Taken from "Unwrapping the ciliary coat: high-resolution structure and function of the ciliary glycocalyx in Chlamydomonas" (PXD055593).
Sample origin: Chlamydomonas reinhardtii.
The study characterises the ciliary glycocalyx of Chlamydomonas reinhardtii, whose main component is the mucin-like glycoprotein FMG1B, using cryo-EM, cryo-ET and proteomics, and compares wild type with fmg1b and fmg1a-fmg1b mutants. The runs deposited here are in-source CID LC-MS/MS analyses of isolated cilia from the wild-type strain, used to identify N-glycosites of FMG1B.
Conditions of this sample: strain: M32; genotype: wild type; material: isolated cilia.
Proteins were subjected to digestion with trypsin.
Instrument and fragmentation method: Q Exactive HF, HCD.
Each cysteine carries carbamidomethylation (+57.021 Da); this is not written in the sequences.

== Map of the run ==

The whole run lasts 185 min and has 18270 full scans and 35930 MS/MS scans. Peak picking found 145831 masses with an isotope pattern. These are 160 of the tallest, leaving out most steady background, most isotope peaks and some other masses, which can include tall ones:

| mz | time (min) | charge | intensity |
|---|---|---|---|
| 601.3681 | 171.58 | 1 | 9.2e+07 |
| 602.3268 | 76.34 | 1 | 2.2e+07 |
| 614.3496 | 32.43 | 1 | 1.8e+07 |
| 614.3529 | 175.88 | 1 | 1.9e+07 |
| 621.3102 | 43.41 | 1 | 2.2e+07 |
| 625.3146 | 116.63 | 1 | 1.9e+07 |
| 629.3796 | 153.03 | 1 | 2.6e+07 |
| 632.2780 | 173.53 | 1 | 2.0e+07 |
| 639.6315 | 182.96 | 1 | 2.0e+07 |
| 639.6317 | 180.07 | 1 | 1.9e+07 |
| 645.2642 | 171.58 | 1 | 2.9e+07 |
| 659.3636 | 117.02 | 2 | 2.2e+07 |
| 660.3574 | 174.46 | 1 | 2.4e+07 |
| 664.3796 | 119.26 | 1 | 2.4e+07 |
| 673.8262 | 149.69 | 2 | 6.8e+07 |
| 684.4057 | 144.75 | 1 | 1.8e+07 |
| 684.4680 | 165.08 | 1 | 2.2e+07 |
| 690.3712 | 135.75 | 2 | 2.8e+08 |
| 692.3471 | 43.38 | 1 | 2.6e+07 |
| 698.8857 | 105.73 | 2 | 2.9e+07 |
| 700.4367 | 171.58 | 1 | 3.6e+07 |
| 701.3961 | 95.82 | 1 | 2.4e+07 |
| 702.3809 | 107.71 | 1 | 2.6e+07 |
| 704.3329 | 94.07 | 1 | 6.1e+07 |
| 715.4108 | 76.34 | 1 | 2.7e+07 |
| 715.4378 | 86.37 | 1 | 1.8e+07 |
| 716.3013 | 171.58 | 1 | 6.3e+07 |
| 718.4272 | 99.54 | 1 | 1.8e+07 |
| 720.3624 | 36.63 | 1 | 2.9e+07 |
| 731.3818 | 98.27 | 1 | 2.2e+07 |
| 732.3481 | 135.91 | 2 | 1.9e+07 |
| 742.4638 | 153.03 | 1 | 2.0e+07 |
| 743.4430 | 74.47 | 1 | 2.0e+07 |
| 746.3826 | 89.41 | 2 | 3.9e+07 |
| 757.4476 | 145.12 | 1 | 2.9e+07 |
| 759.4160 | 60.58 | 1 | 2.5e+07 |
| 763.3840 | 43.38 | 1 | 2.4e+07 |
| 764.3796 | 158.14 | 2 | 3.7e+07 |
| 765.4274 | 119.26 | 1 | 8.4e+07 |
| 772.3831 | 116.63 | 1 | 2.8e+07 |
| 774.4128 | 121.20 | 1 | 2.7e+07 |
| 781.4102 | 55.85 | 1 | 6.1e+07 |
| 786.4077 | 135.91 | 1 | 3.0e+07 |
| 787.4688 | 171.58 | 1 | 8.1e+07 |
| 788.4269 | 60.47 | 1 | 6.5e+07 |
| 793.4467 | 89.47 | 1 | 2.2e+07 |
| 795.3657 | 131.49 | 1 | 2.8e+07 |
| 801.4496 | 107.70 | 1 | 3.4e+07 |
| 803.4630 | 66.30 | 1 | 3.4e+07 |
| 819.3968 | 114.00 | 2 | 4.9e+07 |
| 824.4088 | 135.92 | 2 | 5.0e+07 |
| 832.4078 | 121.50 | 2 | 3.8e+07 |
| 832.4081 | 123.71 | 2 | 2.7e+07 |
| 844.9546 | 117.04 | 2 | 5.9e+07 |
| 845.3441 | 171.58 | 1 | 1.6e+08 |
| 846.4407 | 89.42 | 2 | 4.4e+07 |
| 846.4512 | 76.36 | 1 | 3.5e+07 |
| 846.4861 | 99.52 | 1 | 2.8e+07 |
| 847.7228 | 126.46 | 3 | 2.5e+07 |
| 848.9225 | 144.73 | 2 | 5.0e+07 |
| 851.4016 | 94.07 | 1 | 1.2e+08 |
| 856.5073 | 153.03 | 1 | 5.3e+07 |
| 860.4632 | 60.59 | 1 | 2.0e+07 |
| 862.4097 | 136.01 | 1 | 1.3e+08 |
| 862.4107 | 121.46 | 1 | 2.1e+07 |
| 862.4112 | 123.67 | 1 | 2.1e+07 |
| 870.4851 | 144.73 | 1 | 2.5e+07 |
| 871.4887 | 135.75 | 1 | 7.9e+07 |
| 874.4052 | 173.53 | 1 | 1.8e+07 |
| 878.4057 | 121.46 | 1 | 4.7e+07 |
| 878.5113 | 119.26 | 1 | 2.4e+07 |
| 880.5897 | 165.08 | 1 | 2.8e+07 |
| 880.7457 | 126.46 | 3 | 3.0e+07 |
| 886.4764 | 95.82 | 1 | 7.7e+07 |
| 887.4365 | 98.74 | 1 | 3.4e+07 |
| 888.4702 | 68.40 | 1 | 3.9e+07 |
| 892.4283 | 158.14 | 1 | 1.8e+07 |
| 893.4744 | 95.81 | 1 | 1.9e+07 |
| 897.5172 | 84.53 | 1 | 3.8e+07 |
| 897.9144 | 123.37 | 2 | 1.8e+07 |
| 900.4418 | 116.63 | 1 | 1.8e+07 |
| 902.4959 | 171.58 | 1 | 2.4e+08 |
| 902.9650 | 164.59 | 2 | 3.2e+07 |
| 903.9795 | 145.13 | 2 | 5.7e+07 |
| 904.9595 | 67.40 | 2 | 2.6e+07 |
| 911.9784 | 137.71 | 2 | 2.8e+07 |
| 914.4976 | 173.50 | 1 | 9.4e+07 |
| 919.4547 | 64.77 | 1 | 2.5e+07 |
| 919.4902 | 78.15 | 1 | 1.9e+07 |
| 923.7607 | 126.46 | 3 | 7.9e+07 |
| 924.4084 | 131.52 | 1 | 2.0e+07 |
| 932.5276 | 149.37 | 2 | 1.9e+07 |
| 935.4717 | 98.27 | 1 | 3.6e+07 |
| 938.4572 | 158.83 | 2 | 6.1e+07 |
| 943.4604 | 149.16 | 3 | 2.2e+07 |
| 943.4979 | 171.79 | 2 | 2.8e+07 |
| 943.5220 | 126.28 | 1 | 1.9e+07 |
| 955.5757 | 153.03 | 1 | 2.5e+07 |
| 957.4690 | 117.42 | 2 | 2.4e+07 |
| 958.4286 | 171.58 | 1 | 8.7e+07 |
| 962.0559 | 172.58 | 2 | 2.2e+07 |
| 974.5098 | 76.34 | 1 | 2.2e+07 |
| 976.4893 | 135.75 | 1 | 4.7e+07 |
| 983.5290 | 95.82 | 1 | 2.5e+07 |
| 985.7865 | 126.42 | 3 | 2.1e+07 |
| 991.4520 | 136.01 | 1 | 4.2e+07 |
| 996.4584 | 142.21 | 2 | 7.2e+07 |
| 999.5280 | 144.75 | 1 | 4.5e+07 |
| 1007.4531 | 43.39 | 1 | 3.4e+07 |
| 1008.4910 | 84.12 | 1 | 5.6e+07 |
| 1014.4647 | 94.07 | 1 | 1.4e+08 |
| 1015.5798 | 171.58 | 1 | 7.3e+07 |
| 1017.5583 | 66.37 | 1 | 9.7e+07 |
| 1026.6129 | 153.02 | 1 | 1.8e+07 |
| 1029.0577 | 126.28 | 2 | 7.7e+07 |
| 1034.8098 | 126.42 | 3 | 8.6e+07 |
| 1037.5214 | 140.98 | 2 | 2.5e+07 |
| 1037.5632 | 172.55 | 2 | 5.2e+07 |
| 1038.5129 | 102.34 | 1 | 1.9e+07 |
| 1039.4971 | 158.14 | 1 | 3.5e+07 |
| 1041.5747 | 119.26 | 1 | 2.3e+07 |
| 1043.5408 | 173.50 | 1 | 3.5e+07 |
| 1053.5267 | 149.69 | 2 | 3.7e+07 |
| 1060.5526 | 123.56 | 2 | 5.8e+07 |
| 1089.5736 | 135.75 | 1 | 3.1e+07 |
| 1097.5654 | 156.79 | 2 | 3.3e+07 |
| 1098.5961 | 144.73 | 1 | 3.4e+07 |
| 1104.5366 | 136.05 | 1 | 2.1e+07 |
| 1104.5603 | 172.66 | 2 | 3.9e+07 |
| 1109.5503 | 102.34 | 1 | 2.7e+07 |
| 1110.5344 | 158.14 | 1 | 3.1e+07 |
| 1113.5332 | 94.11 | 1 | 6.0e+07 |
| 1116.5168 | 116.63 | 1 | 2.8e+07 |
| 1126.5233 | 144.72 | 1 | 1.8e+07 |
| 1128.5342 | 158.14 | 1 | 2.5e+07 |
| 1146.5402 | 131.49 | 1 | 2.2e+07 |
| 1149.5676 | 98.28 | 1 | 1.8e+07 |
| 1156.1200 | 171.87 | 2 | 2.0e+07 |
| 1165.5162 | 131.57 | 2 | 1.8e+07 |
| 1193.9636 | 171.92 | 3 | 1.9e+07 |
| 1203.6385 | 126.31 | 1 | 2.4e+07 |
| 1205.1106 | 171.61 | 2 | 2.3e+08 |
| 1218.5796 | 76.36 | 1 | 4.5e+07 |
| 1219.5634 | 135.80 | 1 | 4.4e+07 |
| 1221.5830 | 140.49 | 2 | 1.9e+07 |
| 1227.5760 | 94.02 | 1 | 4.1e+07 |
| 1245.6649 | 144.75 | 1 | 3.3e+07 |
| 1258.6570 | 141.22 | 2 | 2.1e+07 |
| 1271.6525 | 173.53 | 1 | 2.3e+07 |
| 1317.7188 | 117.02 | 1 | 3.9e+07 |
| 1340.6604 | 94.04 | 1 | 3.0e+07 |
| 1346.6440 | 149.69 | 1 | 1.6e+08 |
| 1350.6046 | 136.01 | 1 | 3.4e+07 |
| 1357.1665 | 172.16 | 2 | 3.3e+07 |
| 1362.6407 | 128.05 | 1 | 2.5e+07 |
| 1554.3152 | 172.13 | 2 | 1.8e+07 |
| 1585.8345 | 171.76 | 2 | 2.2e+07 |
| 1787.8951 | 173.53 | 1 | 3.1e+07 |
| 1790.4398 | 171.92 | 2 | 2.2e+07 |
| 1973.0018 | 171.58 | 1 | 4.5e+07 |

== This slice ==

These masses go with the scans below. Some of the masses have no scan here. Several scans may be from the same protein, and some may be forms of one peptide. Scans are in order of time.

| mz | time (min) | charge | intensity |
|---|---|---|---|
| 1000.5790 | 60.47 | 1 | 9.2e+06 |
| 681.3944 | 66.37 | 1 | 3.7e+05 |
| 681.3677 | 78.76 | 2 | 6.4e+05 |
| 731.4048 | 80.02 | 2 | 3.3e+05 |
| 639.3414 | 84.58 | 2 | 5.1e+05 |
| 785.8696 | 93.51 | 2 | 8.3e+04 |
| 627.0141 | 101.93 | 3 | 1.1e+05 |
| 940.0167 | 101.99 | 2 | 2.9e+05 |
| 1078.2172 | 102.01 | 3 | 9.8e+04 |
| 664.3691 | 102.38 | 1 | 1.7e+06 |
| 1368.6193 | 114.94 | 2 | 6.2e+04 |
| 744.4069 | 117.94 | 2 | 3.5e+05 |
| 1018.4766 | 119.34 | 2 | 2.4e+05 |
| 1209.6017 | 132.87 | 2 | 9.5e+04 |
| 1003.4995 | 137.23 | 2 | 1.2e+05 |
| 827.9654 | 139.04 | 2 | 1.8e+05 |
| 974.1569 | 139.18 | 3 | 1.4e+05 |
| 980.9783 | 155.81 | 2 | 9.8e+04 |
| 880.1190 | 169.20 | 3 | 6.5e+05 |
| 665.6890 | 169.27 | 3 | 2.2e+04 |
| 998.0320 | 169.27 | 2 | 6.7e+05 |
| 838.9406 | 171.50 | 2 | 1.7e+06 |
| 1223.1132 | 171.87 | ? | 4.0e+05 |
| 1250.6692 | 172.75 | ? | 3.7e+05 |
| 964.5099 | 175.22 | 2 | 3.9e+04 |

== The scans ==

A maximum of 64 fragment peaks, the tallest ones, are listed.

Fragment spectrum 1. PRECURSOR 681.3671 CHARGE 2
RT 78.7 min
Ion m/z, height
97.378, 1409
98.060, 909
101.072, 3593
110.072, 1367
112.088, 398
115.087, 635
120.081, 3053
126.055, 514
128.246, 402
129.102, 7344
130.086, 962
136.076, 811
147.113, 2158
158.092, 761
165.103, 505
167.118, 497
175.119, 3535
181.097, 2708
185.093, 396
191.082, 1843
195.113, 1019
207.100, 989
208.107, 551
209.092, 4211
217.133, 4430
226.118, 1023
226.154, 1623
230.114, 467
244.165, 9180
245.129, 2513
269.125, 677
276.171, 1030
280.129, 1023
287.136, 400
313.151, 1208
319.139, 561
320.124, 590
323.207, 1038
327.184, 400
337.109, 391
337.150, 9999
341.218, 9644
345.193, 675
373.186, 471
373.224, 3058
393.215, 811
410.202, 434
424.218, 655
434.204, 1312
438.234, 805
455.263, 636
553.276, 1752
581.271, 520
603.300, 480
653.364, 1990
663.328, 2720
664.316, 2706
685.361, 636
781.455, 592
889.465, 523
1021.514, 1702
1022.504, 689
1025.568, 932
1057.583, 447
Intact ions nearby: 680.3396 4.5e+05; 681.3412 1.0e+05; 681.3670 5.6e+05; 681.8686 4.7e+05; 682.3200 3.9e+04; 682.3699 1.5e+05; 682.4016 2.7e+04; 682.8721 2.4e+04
Matched peaks:
* 147.113 = y1 +K
* 244.165 = y2 +P
* 341.218 = y3 +P
* 455.263 = y4 +N
* 653.364 = y6 +PT
* 327.184 = y6(2+)
* 781.455 = y7 +K
* 1025.568 = y9 +PF
* 209.092 = b2 +(-17.03)-QP
* 337.150 = b3 +Q
* 434.204 = b4 +P
* 581.271 = b5 +F
* 1021.514 = b9
* 129.102 = y1-H2O
* 130.086 = y1-NH3
* 226.154 = y2-H2O
* 323.207 = y3-H2O
* 438.234 = y4-NH3
* 191.082 = b2-H2O
* 319.139 = b3-H2O
* 320.124 = b3-NH3
* 889.465 = b8-H2O
* 181.097 = a2
* 553.276 = a5
* 167.118 = PP-CO internal
* 195.113 = PP internal
* 217.133 = PF-CO internal
* 226.118 = PQ internal
* 245.129 = PF internal
* 276.171 = FK internal
* 313.151 = PTN internal
* 373.186 = QPF internal
* 373.224 = PFK internal
* 410.202 = PTNP internal
* 685.361 = PFKPTN internal
* 101.072 = Imm-Q
* 120.081 = Imm-F
Candidates, best first:
* (-17.03)-QPQPFKPTNPPK, probability 0.99
From: Cilia-and flagella-associated protein 96 (CHLRE_03g146127v5, A8J2Y0)

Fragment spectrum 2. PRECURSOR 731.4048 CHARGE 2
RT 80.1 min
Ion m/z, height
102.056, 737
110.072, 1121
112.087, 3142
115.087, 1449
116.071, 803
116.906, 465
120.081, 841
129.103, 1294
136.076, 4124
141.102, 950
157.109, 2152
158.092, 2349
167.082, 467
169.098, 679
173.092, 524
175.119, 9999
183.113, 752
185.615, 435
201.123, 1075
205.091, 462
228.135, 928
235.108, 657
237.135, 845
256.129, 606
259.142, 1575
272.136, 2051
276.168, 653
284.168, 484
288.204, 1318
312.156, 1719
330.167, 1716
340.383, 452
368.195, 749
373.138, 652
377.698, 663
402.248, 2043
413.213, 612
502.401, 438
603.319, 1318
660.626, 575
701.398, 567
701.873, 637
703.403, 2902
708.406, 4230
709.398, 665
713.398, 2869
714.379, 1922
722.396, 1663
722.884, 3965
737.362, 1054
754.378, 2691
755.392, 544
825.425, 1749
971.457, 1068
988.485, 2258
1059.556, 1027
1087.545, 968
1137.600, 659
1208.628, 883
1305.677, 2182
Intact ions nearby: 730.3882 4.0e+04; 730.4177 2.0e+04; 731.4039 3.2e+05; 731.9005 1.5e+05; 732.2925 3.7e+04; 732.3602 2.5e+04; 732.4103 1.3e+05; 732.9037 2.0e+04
Matched peaks:
* 175.119 = y1 +R
* 276.168 = y2 +T
* 708.406 = y6
* 1137.600 = y10
* 1208.628 = y11 +A
* 1305.677 = y12 +P
* 754.378 = b7
* 377.698 = b7(2+)
* 825.425 = b8 +A
* 413.213 = b8(2+)
* 988.485 = b9 +Y
* 1087.545 = b10 +V
* 157.109 = y1-H2O
* 158.092 = y1-NH3
* 259.142 = y2-NH3
* 237.135 = b2-NH3
* 737.362 = b7-NH3
* 971.457 = b9-NH3
* 1059.556 = a10
* 722.396 = precursor-H2O(2+)
* 722.884 = precursor-NH3(2+)
* 141.102 = PA-CO internal
* 169.098 = PA internal
* 183.113 = VT-H2O internal
* 201.123 = VT internal
* 228.135 = NL internal
* 235.108 = AY internal
* 256.129 = PAS internal
* 112.087 = Imm-R-NH3
* 136.076 = Imm-Y
Candidates, best first:
* RPASNLDAYVVTR, probability 0.90
From: Glutamine synthetase cytosolic isozyme (GLN1, Q42688)

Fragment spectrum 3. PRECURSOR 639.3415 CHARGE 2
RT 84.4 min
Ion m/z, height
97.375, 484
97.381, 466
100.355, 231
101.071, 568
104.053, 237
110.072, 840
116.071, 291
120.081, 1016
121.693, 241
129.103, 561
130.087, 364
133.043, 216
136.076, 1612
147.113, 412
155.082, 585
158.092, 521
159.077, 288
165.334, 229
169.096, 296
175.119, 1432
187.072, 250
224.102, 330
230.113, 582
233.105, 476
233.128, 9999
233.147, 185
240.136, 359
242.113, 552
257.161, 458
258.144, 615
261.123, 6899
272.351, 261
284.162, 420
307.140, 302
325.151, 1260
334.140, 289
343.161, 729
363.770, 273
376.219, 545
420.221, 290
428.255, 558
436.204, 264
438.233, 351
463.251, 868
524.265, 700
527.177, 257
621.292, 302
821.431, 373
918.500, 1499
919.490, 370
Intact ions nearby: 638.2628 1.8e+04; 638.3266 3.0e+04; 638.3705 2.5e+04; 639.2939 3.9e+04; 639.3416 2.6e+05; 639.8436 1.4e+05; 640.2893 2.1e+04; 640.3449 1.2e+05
Matched peaks:
* 147.113 = y1 +K
* 376.219 = y3 +TQ
* 463.251 = y4 +S
* 821.431 = y8
* 261.123 = b2 +PY
* 129.103 = y1-H2O
* 130.087 = y1-NH3
* 257.161 = y2-H2O
* 258.144 = y2-NH3
* 233.128 = a2
* 155.082 = PG internal
* 224.102 = PGS-H2O internal
* 230.113 = TQ internal
* 242.113 = PGS internal
* 343.161 = PGST internal
* 101.071 = Imm-Q
* 136.076 = Imm-Y
Candidates, best first:
* PYVPGSTISTQK, probability 0.99
From: Cilia-and flagella-associated protein 96 (CHLRE_03g146127v5, A8J2Y0)

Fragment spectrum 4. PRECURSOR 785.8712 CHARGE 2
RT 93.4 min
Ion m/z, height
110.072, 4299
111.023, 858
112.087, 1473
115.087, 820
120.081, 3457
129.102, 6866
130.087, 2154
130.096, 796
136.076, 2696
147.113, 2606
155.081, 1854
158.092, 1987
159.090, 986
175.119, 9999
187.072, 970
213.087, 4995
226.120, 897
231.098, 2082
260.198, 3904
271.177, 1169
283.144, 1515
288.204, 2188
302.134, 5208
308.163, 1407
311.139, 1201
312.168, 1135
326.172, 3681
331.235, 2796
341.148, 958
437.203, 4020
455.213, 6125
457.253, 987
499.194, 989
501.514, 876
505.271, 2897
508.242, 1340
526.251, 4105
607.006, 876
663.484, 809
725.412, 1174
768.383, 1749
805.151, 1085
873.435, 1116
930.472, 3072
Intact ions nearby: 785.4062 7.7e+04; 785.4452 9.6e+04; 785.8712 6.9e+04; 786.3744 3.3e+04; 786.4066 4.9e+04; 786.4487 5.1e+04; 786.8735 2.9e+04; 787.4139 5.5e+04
Matched peaks:
* 175.119 = y1 +R
* 505.271 = y5
* 873.435 = y9
* 930.472 = y10 +G
* 213.087 = b2 +PD
* 341.148 = b4 +AG
* 158.092 = y1-NH3
* 112.087 = Imm-R-NH3
* 159.090 = Imm-W
Candidates, best first:
* PDAGGGWGPGVDAATSR, probability 0.80
From: Flagellar associated protein (CHLRE_03g144887v5, A0A2K3DV63), if the peptide is right

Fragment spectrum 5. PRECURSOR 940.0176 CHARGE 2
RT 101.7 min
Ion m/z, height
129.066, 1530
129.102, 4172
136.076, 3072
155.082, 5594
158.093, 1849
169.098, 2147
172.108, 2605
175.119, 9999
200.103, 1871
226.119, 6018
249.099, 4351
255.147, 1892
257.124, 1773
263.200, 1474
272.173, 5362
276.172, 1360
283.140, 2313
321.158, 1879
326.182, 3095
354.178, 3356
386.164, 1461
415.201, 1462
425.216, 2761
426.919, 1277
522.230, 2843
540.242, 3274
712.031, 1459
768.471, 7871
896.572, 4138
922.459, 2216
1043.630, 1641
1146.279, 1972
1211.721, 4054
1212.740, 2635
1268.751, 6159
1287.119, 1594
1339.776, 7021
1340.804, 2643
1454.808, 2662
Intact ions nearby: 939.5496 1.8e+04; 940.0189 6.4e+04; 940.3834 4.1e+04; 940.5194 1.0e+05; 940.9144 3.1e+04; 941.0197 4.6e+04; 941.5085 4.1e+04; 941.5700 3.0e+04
Matched peaks:
* 175.119 = y1 +R
* 272.173 = y2 +P
* 768.471 = y7
* 896.572 = y8 +K
* 1043.630 = y9 +F
* 1211.721 = y11 +PA
* 1268.751 = y12 +G
* 1339.776 = y13 +A
* 1454.808 = y14 +D
* 155.082 = b2 +PG
* 226.119 = b3 +A
* 283.140 = b4 +G
* 354.178 = b5 +A
* 425.216 = b6 +A
* 540.242 = b7 +D
* 158.093 = y1-NH3
* 255.147 = y2-NH3
* 522.230 = b7-H2O
* 326.182 = a5
* 129.066 = GA internal
* 169.098 = PA internal
* 200.103 = AGA internal
* 257.124 = GAGA internal
* 276.172 = FK internal
Candidates, best first:
* PGAGAADAGPAFKPASLKPR, probability 0.99
From: Cilia-and flagella-associated protein 96 (CHLRE_03g146127v5, A8J2Y0)

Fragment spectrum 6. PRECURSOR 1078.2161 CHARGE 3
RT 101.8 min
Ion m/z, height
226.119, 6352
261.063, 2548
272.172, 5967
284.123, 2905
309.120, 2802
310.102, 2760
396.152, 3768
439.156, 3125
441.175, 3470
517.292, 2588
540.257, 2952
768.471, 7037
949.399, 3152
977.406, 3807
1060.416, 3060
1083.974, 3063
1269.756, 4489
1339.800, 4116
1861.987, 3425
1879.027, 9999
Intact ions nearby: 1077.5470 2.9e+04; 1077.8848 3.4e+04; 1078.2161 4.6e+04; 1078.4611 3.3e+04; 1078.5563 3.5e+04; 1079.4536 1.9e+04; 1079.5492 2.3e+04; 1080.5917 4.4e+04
Matched peaks:
* 272.172 = y2 +PR
* 768.471 = y7
* 1339.800 = y13
* 1879.027 = y20
* 441.175 = b4
* 1861.987 = y20-NH3
* 309.120 = b3-H2O
* 310.102 = b3-NH3
* 226.119 = APG internal
* 284.123 = PDA internal
Candidates, best first:
* DPNNPDAAAATAATAPGAGAADAGPAFKPASLKPR selected as M+2, probability 0.60
From: Cilia-and flagella-associated protein 96 (CHLRE_03g146127v5, A8J2Y0), if the peptide is right

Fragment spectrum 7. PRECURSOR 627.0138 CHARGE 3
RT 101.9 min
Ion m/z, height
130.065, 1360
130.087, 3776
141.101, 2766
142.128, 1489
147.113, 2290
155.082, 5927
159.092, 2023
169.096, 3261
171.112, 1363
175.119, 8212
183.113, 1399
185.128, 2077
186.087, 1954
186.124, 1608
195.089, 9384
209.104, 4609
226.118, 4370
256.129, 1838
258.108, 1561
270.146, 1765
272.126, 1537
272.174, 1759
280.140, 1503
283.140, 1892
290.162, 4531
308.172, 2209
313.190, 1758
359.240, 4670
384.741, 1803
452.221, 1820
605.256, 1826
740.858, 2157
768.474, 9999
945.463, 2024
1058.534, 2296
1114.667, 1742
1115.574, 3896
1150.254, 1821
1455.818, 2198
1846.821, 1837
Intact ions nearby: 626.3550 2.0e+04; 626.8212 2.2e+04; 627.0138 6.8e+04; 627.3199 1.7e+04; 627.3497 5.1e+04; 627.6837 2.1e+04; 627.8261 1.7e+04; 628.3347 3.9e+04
Same neutral mass as scan 5, at another charge and at about the same time. The peaks in common include scan 5's b2, b3, b4, y1, y2 and y7.
Matched peaks:
* 175.119 = y1 +R
* 272.174 = y2 +P
* 768.474 = y7
* 384.741 = y7(2+)
* 1114.667 = y10 +AFK
* 155.082 = b2 +PG
* 226.118 = b3 +A
* 283.140 = b4 +G
* 186.087 = GAG internal
* 256.129 = PAS internal
* 258.108 = AAD internal
Candidates, best first:
* PGAGAADAGPAFKPASLKPR, probability 0.90
From: Cilia-and flagella-associated protein 96 (CHLRE_03g146127v5, A8J2Y0)

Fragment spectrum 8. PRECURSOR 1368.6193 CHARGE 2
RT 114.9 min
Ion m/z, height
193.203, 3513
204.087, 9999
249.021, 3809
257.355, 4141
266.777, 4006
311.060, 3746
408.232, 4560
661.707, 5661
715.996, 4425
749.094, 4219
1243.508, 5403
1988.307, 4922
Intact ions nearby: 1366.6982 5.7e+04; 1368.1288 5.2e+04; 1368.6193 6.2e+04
Matched peaks: nothing assigned
Candidates, best first: no reliable match

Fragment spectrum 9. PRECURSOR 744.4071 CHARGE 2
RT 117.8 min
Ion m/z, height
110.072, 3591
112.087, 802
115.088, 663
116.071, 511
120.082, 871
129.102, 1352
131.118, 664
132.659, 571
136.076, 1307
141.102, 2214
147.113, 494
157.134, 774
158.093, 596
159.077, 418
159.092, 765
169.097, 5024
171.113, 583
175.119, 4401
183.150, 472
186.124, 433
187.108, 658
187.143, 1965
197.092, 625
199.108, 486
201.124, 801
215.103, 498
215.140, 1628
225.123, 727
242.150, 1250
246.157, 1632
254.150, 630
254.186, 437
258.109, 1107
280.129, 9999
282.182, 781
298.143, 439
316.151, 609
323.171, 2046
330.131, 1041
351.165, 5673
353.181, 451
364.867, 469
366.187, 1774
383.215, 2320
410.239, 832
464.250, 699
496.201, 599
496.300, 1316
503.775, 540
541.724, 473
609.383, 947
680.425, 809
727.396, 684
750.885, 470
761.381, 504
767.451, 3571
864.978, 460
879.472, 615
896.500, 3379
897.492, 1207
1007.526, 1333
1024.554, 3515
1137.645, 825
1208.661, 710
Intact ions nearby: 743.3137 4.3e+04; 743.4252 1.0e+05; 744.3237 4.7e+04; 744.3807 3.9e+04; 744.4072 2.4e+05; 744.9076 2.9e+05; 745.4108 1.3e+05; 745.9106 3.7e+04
Matched peaks:
* 175.119 = y1 +R
* 246.157 = y2 +A
* 383.215 = y3 +H
* 496.300 = y4 +L
* 609.383 = y5 +L
* 680.425 = y6 +A
* 767.451 = y7 +S
* 896.500 = y8 +E
* 1024.554 = y9 +Q
* 1137.645 = y10 +L
* 1208.661 = y11 +A
* 280.129 = b3 +(-17.03)-QAP
* 351.165 = b4 +A
* 464.250 = b5 +L
* 158.093 = y1-NH3
* 366.187 = y3-NH3
* 879.472 = y8-NH3
* 1007.526 = y9-NH3
* 503.775 = y9-H2O(2+)
* 323.171 = a4
* 141.102 = AP-CO internal
* 159.077 = SA internal
* 169.097 = AP internal
* 242.150 = LQ internal
* 258.109 = QE internal
* 282.182 = PAL internal
* 410.239 = PALQ internal
* 110.072 = Imm-H
* 112.087 = Imm-R-NH3
Candidates, best first:
* (-17.03)-QAPALQESALLHAR, probability 0.99
From: Uncharacterized protein (CHLRE_06g268800v5, A0A2K3DN83)

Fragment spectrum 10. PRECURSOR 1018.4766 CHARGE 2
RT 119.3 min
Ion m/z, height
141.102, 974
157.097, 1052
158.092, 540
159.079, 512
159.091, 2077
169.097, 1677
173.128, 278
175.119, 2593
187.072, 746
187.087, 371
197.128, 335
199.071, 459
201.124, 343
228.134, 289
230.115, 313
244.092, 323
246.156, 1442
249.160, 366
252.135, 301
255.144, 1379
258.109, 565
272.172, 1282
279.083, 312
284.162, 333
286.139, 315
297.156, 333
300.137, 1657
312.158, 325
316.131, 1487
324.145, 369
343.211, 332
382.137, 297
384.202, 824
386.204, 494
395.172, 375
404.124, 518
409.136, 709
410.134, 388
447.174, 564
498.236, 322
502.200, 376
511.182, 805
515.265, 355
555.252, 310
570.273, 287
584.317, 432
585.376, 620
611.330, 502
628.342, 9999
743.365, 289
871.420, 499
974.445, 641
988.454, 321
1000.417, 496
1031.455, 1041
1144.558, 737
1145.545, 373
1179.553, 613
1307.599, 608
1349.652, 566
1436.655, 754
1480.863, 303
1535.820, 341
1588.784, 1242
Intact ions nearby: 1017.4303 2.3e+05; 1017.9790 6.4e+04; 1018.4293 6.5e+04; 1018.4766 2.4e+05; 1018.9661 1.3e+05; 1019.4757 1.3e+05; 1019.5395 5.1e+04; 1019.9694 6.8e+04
Matched peaks:
* 175.119 = y1 +R
* 272.172 = y2 +P
* 343.211 = y3 +A
* 628.342 = y6 +PST
* 743.365 = y7 +D
* 871.420 = y9 +GA
* 1031.455 = y10 +C
* 1144.558 = y11 +I
* 1307.599 = y12 +Y
* 1436.655 = y13 +E
* 157.097 = b2 +GV
* 228.134 = b3 +A
* 158.092 = y1-NH3
* 255.144 = y2-NH3
* 141.102 = AP-CO internal
* 169.097 = AP internal
* 187.072 = GE internal
* 244.092 = GAD internal
* 258.109 = AGE internal
* 286.139 = PST internal
* 316.131 = EW internal
* 404.124 = CGAD internal
* 159.091 = Imm-W
Candidates, best first:
* GVAGEWEYICGADPSTAPR, probability 0.90
From: Cilia-and flagella-associated protein 96 (CHLRE_03g146127v5, A8J2Y0)

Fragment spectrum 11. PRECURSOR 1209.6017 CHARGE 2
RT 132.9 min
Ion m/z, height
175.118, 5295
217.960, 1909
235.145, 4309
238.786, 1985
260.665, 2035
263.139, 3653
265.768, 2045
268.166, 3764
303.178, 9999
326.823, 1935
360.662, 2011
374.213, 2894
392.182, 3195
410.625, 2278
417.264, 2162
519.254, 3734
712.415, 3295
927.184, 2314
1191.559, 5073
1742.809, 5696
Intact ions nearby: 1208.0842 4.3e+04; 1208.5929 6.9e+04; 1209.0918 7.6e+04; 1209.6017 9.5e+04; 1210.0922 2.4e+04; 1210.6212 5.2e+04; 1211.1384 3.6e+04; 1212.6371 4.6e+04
Matched peaks:
* 175.118 = y1 +R
* 303.178 = y3 +GA
* 374.213 = y4 +A
* 712.415 = y8
* 263.139 = b2 +YV
* 392.182 = b3 +E
* 235.145 = a2
* 268.166 = GPL internal
Candidates, best first:
* YVEVALGEQDDGDELAGPLAAGAR selected as M+2, probability 0.65
* YVEVALGEQ(+0.98)DDGDELAGPLAAGAR selected as M+1, probability 0.15
From: Flagellar associated protein (CHLRE_03g144887v5, A0A2K3DV63)

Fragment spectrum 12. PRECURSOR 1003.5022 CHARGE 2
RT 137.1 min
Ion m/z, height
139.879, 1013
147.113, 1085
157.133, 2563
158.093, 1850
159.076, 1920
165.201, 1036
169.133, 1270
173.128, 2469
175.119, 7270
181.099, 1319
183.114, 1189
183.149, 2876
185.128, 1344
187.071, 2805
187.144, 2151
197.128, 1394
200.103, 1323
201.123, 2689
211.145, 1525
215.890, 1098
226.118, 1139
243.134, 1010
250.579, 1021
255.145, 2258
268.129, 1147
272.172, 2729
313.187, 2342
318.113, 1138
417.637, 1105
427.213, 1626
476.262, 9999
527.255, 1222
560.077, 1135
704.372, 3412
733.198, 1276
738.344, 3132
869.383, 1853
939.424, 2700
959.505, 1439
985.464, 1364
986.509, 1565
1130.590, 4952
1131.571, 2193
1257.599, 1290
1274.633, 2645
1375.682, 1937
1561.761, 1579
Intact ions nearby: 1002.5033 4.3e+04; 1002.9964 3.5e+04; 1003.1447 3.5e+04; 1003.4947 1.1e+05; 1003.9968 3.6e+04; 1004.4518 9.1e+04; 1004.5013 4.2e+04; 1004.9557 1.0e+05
Matched peaks:
* 175.119 = y1 +R
* 272.172 = y2 +P
* 476.262 = y4 +FG
* 704.372 = y6 +ID
* 1130.590 = y10
* 1274.633 = y12 +GS
* 1375.682 = y13 +T
* 1561.761 = y15 +GE
* 185.128 = b2 +LA
* 313.187 = b3 +Q
* 158.093 = y1-NH3
* 255.145 = y2-NH3
* 1257.599 = y12-NH3
* 157.133 = a2
* 159.076 = TG internal
* 187.071 = GE internal
* 200.103 = AQ internal
* 318.113 = MGE internal
Candidates, best first:
* LAQMGETGSPTLDIDFGPR selected as M+1, probability 0.99
From: Flagellar associated protein (CHLRE_03g144887v5, A0A2K3DV63)

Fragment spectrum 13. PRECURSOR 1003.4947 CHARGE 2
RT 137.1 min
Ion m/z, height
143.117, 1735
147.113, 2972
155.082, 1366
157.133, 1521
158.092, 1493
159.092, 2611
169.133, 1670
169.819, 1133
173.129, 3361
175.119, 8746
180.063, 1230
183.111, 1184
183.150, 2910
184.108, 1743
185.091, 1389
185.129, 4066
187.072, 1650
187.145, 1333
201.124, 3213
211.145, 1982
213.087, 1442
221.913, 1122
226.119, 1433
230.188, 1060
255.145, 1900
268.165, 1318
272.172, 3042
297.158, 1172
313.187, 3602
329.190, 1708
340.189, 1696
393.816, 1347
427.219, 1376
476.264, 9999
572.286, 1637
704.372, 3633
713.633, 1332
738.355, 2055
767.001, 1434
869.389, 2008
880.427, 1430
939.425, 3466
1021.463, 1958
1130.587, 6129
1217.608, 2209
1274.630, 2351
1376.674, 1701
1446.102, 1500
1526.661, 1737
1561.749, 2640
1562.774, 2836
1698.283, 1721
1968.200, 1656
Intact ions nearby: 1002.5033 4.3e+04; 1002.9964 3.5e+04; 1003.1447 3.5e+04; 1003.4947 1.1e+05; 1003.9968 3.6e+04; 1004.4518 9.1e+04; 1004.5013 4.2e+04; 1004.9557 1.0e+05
Matched peaks:
* 175.119 = y1 +R
* 272.172 = y2 +P
* 329.190 = y3 +G
* 476.264 = y4 +F
* 704.372 = y6 +ID
* 1130.587 = y10
* 1217.608 = y11 +S
* 1274.630 = y12 +G
* 1561.749 = y15 +GET
* 185.129 = b2 +LA
* 313.187 = b3 +Q
* 158.092 = y1-NH3
* 255.145 = y2-NH3
* 157.133 = a2
* 155.082 = GP internal
* 185.091 = SP internal
* 187.072 = GE internal
* 427.219 = PTLD internal
Candidates, best first:
* LAQMGETGSPTLDIDFGPR selected as M+1, probability 0.99
From: Flagellar associated protein (CHLRE_03g144887v5, A0A2K3DV63)

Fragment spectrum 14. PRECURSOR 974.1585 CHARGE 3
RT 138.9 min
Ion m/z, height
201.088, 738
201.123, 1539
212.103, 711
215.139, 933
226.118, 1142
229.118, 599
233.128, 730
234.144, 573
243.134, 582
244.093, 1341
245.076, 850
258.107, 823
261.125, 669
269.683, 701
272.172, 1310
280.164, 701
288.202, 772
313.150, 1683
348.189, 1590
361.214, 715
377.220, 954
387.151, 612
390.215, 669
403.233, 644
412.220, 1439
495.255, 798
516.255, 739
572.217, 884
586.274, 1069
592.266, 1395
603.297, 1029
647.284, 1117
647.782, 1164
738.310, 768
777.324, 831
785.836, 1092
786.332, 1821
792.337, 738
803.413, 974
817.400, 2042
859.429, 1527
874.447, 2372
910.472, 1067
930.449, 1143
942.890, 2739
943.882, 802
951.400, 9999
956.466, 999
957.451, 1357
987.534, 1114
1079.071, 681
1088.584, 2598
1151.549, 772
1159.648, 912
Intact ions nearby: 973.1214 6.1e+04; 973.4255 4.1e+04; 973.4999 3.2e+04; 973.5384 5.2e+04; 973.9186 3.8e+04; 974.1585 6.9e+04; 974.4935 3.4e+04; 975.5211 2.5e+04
Matched peaks:
* 603.297 = y4
* 803.413 = y6 +SI
* 874.447 = y7 +A
* 987.534 = y8 +L
* 1088.584 = y9 +T
* 261.125 = b2 +LM(+15.99)
* 930.449 = b8
* 516.255 = b9(2+) +T
* 586.274 = y4-NH3
* 233.128 = a2
Candidates, best first:
* LM(+15.99)AYHGQLTDSIEDQLTLASIHYQR selected as M+1, probability 0.90
From: Intraflagellar transport protein 56 (DYF13, A8JA42)

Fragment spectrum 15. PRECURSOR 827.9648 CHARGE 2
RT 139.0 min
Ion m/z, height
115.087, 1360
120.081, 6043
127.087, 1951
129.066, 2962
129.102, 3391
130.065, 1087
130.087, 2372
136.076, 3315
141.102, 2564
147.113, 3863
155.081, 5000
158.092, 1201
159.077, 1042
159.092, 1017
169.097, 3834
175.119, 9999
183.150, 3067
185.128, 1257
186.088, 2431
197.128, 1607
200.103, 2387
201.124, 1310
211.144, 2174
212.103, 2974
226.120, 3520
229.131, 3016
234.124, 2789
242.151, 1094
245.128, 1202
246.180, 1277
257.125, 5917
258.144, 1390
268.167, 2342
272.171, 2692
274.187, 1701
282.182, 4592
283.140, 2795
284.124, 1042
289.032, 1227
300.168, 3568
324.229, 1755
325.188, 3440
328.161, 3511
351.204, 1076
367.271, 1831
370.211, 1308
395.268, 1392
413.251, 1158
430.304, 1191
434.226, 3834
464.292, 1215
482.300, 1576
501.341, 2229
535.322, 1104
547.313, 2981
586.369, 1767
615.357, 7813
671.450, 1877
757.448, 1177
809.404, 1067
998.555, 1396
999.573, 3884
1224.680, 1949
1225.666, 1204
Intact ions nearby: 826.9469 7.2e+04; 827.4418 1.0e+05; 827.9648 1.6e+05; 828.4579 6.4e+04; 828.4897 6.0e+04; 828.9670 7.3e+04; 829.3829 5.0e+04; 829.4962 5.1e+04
Matched peaks:
* 147.113 = y1 +K
* 246.180 = y2 +V
* 430.304 = y4 +AL
* 501.341 = y5 +A
* 671.450 = y7 +GL
* 999.573 = y11
* 129.066 = b2 +AG
* 200.103 = b3 +A
* 257.125 = b4 +G
* 328.161 = b5 +A
* 129.102 = y1-H2O
* 130.087 = y1-NH3
* 229.131 = a4
* 300.168 = a5
Candidates, best first:
* AGAGALGGTGAAEGLAALVK, probability 0.99
From: Flagellar associated protein (CHLRE_03g144887v5, A0A2K3DV63)

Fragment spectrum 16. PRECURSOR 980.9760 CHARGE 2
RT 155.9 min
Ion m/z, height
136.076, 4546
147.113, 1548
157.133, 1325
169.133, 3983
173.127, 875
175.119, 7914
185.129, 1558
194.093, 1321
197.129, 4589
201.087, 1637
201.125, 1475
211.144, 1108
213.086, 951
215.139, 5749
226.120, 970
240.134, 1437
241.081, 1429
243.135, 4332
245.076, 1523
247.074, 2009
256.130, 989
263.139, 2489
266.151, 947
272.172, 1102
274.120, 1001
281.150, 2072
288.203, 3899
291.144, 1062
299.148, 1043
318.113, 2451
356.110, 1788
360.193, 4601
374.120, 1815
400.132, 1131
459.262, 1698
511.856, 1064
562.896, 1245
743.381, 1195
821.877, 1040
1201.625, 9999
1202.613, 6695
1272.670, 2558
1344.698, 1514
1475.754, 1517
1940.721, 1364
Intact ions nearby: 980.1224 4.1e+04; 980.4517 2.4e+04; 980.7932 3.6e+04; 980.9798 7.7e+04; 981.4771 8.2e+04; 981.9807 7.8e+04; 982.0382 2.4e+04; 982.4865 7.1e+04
Matched peaks:
* 175.119 = y1 +R
* 288.203 = y2 +L
* 743.381 = y5 +YYE
* 1201.625 = y9
* 1272.670 = y10 +A
* 243.135 = b2 +IE
* 215.139 = a2
* 240.134 = AAP internal
* 274.120 = MAA internal
* 318.113 = DMA internal
* 356.110 = EED-H2O internal
* 360.193 = PVY internal
* 374.120 = EED internal
* 459.262 = PVYV internal
* 136.076 = Imm-Y
Candidates, best first:
* IEEDMAAPVYVYYELR, probability 0.90
From: ALA-interacting subunit (CHLRE_06g278300v5, A0A2K3DPF9)

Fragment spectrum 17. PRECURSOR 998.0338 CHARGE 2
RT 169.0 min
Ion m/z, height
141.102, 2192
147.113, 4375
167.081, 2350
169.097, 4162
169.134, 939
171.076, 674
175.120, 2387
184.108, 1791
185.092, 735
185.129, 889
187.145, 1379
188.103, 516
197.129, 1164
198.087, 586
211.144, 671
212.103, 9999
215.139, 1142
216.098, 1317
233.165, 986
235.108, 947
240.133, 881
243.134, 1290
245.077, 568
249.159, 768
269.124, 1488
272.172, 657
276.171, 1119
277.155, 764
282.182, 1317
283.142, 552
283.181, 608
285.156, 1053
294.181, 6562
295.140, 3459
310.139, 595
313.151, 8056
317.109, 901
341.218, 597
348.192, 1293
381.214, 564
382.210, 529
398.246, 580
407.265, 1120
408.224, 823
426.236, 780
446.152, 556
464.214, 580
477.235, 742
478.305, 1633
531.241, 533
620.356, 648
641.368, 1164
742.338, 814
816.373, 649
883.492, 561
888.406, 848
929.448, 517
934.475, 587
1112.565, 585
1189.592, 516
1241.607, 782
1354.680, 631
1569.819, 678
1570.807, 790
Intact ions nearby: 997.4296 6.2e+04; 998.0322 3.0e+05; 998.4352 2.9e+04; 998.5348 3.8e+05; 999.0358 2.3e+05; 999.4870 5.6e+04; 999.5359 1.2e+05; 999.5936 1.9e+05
Matched peaks:
* 147.113 = y1 +K
* 294.181 = y2 +F
* 407.265 = y3 +L
* 478.305 = y4 +A
* 641.368 = y5 +Y
* 883.492 = y7 +EL
* 1569.819 = y13
* 212.103 = b2 +PN
* 313.151 = b3 +T
* 426.236 = b4 +L
* 742.338 = b7 +SND
* 1112.565 = b10 +EKL
* 1241.607 = b11 +E
* 1354.680 = b12 +L
* 276.171 = y2-H2O
* 277.155 = y2-NH3
* 295.140 = b3-H2O
* 408.224 = b4-H2O
* 184.108 = a2
* 285.156 = a3
* 185.129 = AL internal
* 187.145 = TL-CO internal
* 188.103 = NT-CO internal
* 197.129 = TL-H2O internal
* 198.087 = NT-H2O internal
* 215.139 = TL internal
* 216.098 = NT internal
* 235.108 = YA internal
* 243.134 = LE internal
* 245.077 = DE internal
* 317.109 = SND internal
* 348.192 = LYA internal
* 446.152 = SNDE internal
* 477.235 = ELYA internal
Candidates, best first:
* PNTLSNDEKLELYALFK, probability 0.99
From: Uncharacterized protein (CHLRE_02g118850v5, A8JGS4)

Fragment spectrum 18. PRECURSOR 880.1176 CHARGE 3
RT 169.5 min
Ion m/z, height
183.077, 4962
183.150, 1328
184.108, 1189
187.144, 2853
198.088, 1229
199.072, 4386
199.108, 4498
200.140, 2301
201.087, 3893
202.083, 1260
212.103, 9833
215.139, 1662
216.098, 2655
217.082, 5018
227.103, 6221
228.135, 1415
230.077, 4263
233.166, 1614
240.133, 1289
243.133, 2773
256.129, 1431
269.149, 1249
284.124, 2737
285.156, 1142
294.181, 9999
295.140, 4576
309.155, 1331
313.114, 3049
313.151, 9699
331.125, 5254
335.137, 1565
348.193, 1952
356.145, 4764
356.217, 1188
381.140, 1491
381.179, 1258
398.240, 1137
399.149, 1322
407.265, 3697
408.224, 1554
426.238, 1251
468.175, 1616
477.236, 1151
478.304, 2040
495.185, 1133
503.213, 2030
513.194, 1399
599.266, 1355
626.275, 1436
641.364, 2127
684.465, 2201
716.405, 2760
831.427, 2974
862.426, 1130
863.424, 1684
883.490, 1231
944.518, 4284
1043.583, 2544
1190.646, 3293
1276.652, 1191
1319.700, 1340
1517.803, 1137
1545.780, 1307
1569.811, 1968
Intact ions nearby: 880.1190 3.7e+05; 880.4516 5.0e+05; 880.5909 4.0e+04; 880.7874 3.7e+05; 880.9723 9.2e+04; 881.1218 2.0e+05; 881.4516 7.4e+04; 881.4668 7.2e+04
Against scan 17, the neutral mass is about 643.28 Da heavier. Recurring here: scan 17's y2, y3, y4, y5, y7 and y13.
Matched peaks:
* 294.181 = y2 +FK
* 407.265 = y3 +L
* 478.304 = y4 +A
* 641.364 = y5 +Y
* 883.490 = y7 +EL
* 1569.811 = y13
* 201.087 = b2 +EA
* 183.077 = b2-H2O
* 284.124 = b3-H2O
* 399.149 = b4-H2O
* 513.194 = b5-H2O
* 626.275 = b6-H2O
* 295.140 = PNT-H2O internal
* 313.114 = TDN-H2O internal
* 313.151 = PNT internal
* 331.125 = TDN internal
* 348.193 = LYA internal
* 356.217 = LEL internal
* 426.238 = LPNT internal
* 477.236 = ELYA internal
Candidates, best first:
* EATDNLPNTLSNDEKLELYALFK, probability 0.90
From: Uncharacterized protein (CHLRE_02g118850v5, A8JGS4)

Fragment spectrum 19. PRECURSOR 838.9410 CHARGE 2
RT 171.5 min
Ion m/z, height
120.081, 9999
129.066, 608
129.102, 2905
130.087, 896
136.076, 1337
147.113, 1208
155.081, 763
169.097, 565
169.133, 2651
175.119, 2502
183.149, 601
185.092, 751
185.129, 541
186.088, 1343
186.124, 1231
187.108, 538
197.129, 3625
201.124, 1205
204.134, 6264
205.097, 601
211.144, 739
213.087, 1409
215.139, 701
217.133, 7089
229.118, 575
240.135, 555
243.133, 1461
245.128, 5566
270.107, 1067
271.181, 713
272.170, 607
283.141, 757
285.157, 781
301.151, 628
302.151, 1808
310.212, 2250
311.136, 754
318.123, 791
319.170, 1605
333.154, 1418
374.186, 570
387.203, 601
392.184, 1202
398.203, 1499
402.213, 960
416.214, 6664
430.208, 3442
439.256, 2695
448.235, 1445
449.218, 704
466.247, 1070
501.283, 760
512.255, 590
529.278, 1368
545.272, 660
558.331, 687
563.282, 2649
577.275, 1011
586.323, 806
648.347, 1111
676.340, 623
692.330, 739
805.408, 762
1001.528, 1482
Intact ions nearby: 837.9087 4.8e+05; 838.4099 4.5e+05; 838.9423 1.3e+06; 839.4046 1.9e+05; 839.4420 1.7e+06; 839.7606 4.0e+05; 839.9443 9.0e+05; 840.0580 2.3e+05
Matched peaks:
* 147.113 = y1 +K
* 204.134 = y2 +G
* 416.214 = y4 +PD
* 563.282 = y5 +F
* 692.330 = y6 +E
* 805.408 = y7 +L
* 1001.528 = y9 +PV
* 245.128 = b2 +FP
* 449.218 = b4 +FG
* 577.275 = b5 +Q
* 676.340 = b6 +V
* 129.102 = y1-H2O
* 130.087 = y1-NH3
* 186.124 = y2-H2O
* 187.108 = y2-NH3
* 301.151 = y3-H2O
* 398.203 = y4-H2O
* 545.272 = y5-H2O
* 374.186 = b3-H2O
* 217.133 = a2
* 648.347 = a6
* 169.133 = VP-CO internal
* 185.092 = PD-CO internal
* 186.088 = GQ internal
* 197.129 = VP internal
* 205.097 = FG internal
* 213.087 = PD internal
* 215.139 = LE-CO internal
* 243.133 = LE internal
* 270.107 = PDG internal
* 285.157 = GQV internal
* 302.151 = PFG internal
* 310.212 = PVL internal
* 333.154 = FGQ internal
* 430.208 = PFGQ internal
* 439.256 = PVLE internal
* 529.278 = PFGQV internal
* 586.323 = PVLEF internal
* 120.081 = Imm-F
Candidates, best first:
* FPFGQVPVLEFPDGK, probability 0.99
From: Uncharacterized protein (CHLRE_16g670973v5, A8JBE2)

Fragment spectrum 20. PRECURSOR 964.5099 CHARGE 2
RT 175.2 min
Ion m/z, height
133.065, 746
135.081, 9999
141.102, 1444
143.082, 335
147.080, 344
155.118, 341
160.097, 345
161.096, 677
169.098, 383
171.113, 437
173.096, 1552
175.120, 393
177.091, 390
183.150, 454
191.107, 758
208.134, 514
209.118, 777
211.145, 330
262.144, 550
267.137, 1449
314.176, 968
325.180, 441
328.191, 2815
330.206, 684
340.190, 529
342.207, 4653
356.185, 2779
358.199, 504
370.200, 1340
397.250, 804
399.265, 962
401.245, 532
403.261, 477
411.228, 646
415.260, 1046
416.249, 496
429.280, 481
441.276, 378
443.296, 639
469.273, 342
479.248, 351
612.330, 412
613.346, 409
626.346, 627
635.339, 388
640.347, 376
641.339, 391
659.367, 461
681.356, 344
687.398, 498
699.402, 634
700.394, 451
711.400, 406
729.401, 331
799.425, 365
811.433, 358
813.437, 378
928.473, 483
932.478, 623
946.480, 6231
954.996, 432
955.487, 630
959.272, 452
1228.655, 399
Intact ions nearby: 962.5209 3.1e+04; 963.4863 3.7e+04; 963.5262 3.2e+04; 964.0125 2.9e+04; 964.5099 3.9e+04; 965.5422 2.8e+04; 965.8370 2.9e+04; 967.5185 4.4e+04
Matched peaks:
* 175.120 = y1 +R
* 799.425 = y7
* 342.207 = b3 +LLD
* 955.487 = precursor-H2O(2+)
Candidates, best first:
* LLDDITGSGEKAGGRPWR, probability 0.60
From: Fungal lipase-type domain-containing protein (CHLRE_01g002400v5, A0A2K3E4U8), if the peptide is right

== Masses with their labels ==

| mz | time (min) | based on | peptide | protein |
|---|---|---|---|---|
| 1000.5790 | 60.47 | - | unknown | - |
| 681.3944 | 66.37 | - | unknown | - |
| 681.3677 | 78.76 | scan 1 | (-17.03)-QPQPFKPTNPPK | Cilia-and flagella-associated protein 96 (A8J2Y0) |
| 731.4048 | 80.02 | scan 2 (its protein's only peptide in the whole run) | RPASNLDAYVVTR | GLN1 (rests on one peptide) |
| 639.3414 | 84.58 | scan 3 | PYVPGSTISTQK | Cilia-and flagella-associated protein 96 (A8J2Y0) |
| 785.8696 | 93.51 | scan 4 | PDAGGGWGPGVDAATSR (uncertain) | Flagellar associated protein (A0A2K3DV63), if the peptide is right |
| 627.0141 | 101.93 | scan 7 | PGAGAADAGPAFKPASLKPR | Cilia-and flagella-associated protein 96 (A8J2Y0) |
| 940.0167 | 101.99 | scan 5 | PGAGAADAGPAFKPASLKPR | Cilia-and flagella-associated protein 96 (A8J2Y0) |
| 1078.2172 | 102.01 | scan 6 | DPNNPDAAAATAATAPGAGAADAGPAFKPASLKPR selected as M+2 (uncertain) | Cilia-and flagella-associated protein 96 (A8J2Y0), if the peptide is right |
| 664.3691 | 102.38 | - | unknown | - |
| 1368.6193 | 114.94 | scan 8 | unknown | - |
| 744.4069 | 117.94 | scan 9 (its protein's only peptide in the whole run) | (-17.03)-QAPALQESALLHAR | Uncharacterized protein (A0A2K3DN83) (rests on one peptide) |
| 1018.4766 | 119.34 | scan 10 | GVAGEWEYICGADPSTAPR | Cilia-and flagella-associated protein 96 (A8J2Y0) |
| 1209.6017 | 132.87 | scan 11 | YVEVALGEQDDGDELAGPLAAGAR selected as M+2 (uncertain) | Flagellar associated protein (A0A2K3DV63) |
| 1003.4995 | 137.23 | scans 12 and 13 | LAQMGETGSPTLDIDFGPR selected as M+1 | Flagellar associated protein (A0A2K3DV63) |
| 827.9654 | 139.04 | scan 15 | AGAGALGGTGAAEGLAALVK | Flagellar associated protein (A0A2K3DV63) |
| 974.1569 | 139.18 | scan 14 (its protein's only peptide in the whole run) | LM(+15.99)AYHGQLTDSIEDQLTLASIHYQR selected as M+1 | DYF13 (rests on one peptide) |
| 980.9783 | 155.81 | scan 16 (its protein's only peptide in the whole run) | IEEDMAAPVYVYYELR | ALA-interacting subunit (A0A2K3DPF9) (rests on one peptide) |
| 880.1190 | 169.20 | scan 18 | EATDNLPNTLSNDEKLELYALFK | Uncharacterized protein (A8JGS4) |
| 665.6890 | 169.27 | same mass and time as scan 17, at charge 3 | PNTLSNDEKLELYALFK | Uncharacterized protein (A8JGS4) |
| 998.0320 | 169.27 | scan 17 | PNTLSNDEKLELYALFK | Uncharacterized protein (A8JGS4) |
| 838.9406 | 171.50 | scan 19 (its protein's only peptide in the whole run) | FPFGQVPVLEFPDGK | Uncharacterized protein (A8JBE2) (rests on one peptide) |
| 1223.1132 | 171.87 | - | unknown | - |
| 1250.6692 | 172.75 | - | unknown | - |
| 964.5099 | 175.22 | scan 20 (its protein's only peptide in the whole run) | LLDDITGSGEKAGGRPWR (uncertain) | Fungal lipase-type domain-containing protein (A0A2K3E4U8), if the peptide is right (rests on one peptide) |

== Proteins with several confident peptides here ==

- Scans 1, 3, 5, 7 and 10: 4 peptides of Cilia-and flagella-associated protein 96 (CHLRE_03g146127v5, A8J2Y0). These scans cover residues 129-140, 208-219, 235-253 and 269-288 of its 345 residues. Scan 6 may belong here too.
- Scans 11, 12, 13 and 15: 3 peptides of Flagellar associated protein (CHLRE_03g144887v5, A0A2K3DV63). These scans cover residues 1233-1256, 1476-1494 and 1520-1539 of its 2974 residues. Scan 4 may belong here too.
- Scans 17 and 18: 2 peptides of Uncharacterized protein (CHLRE_02g118850v5, A8JGS4). These scans cover residues 13-35 of its 90 residues.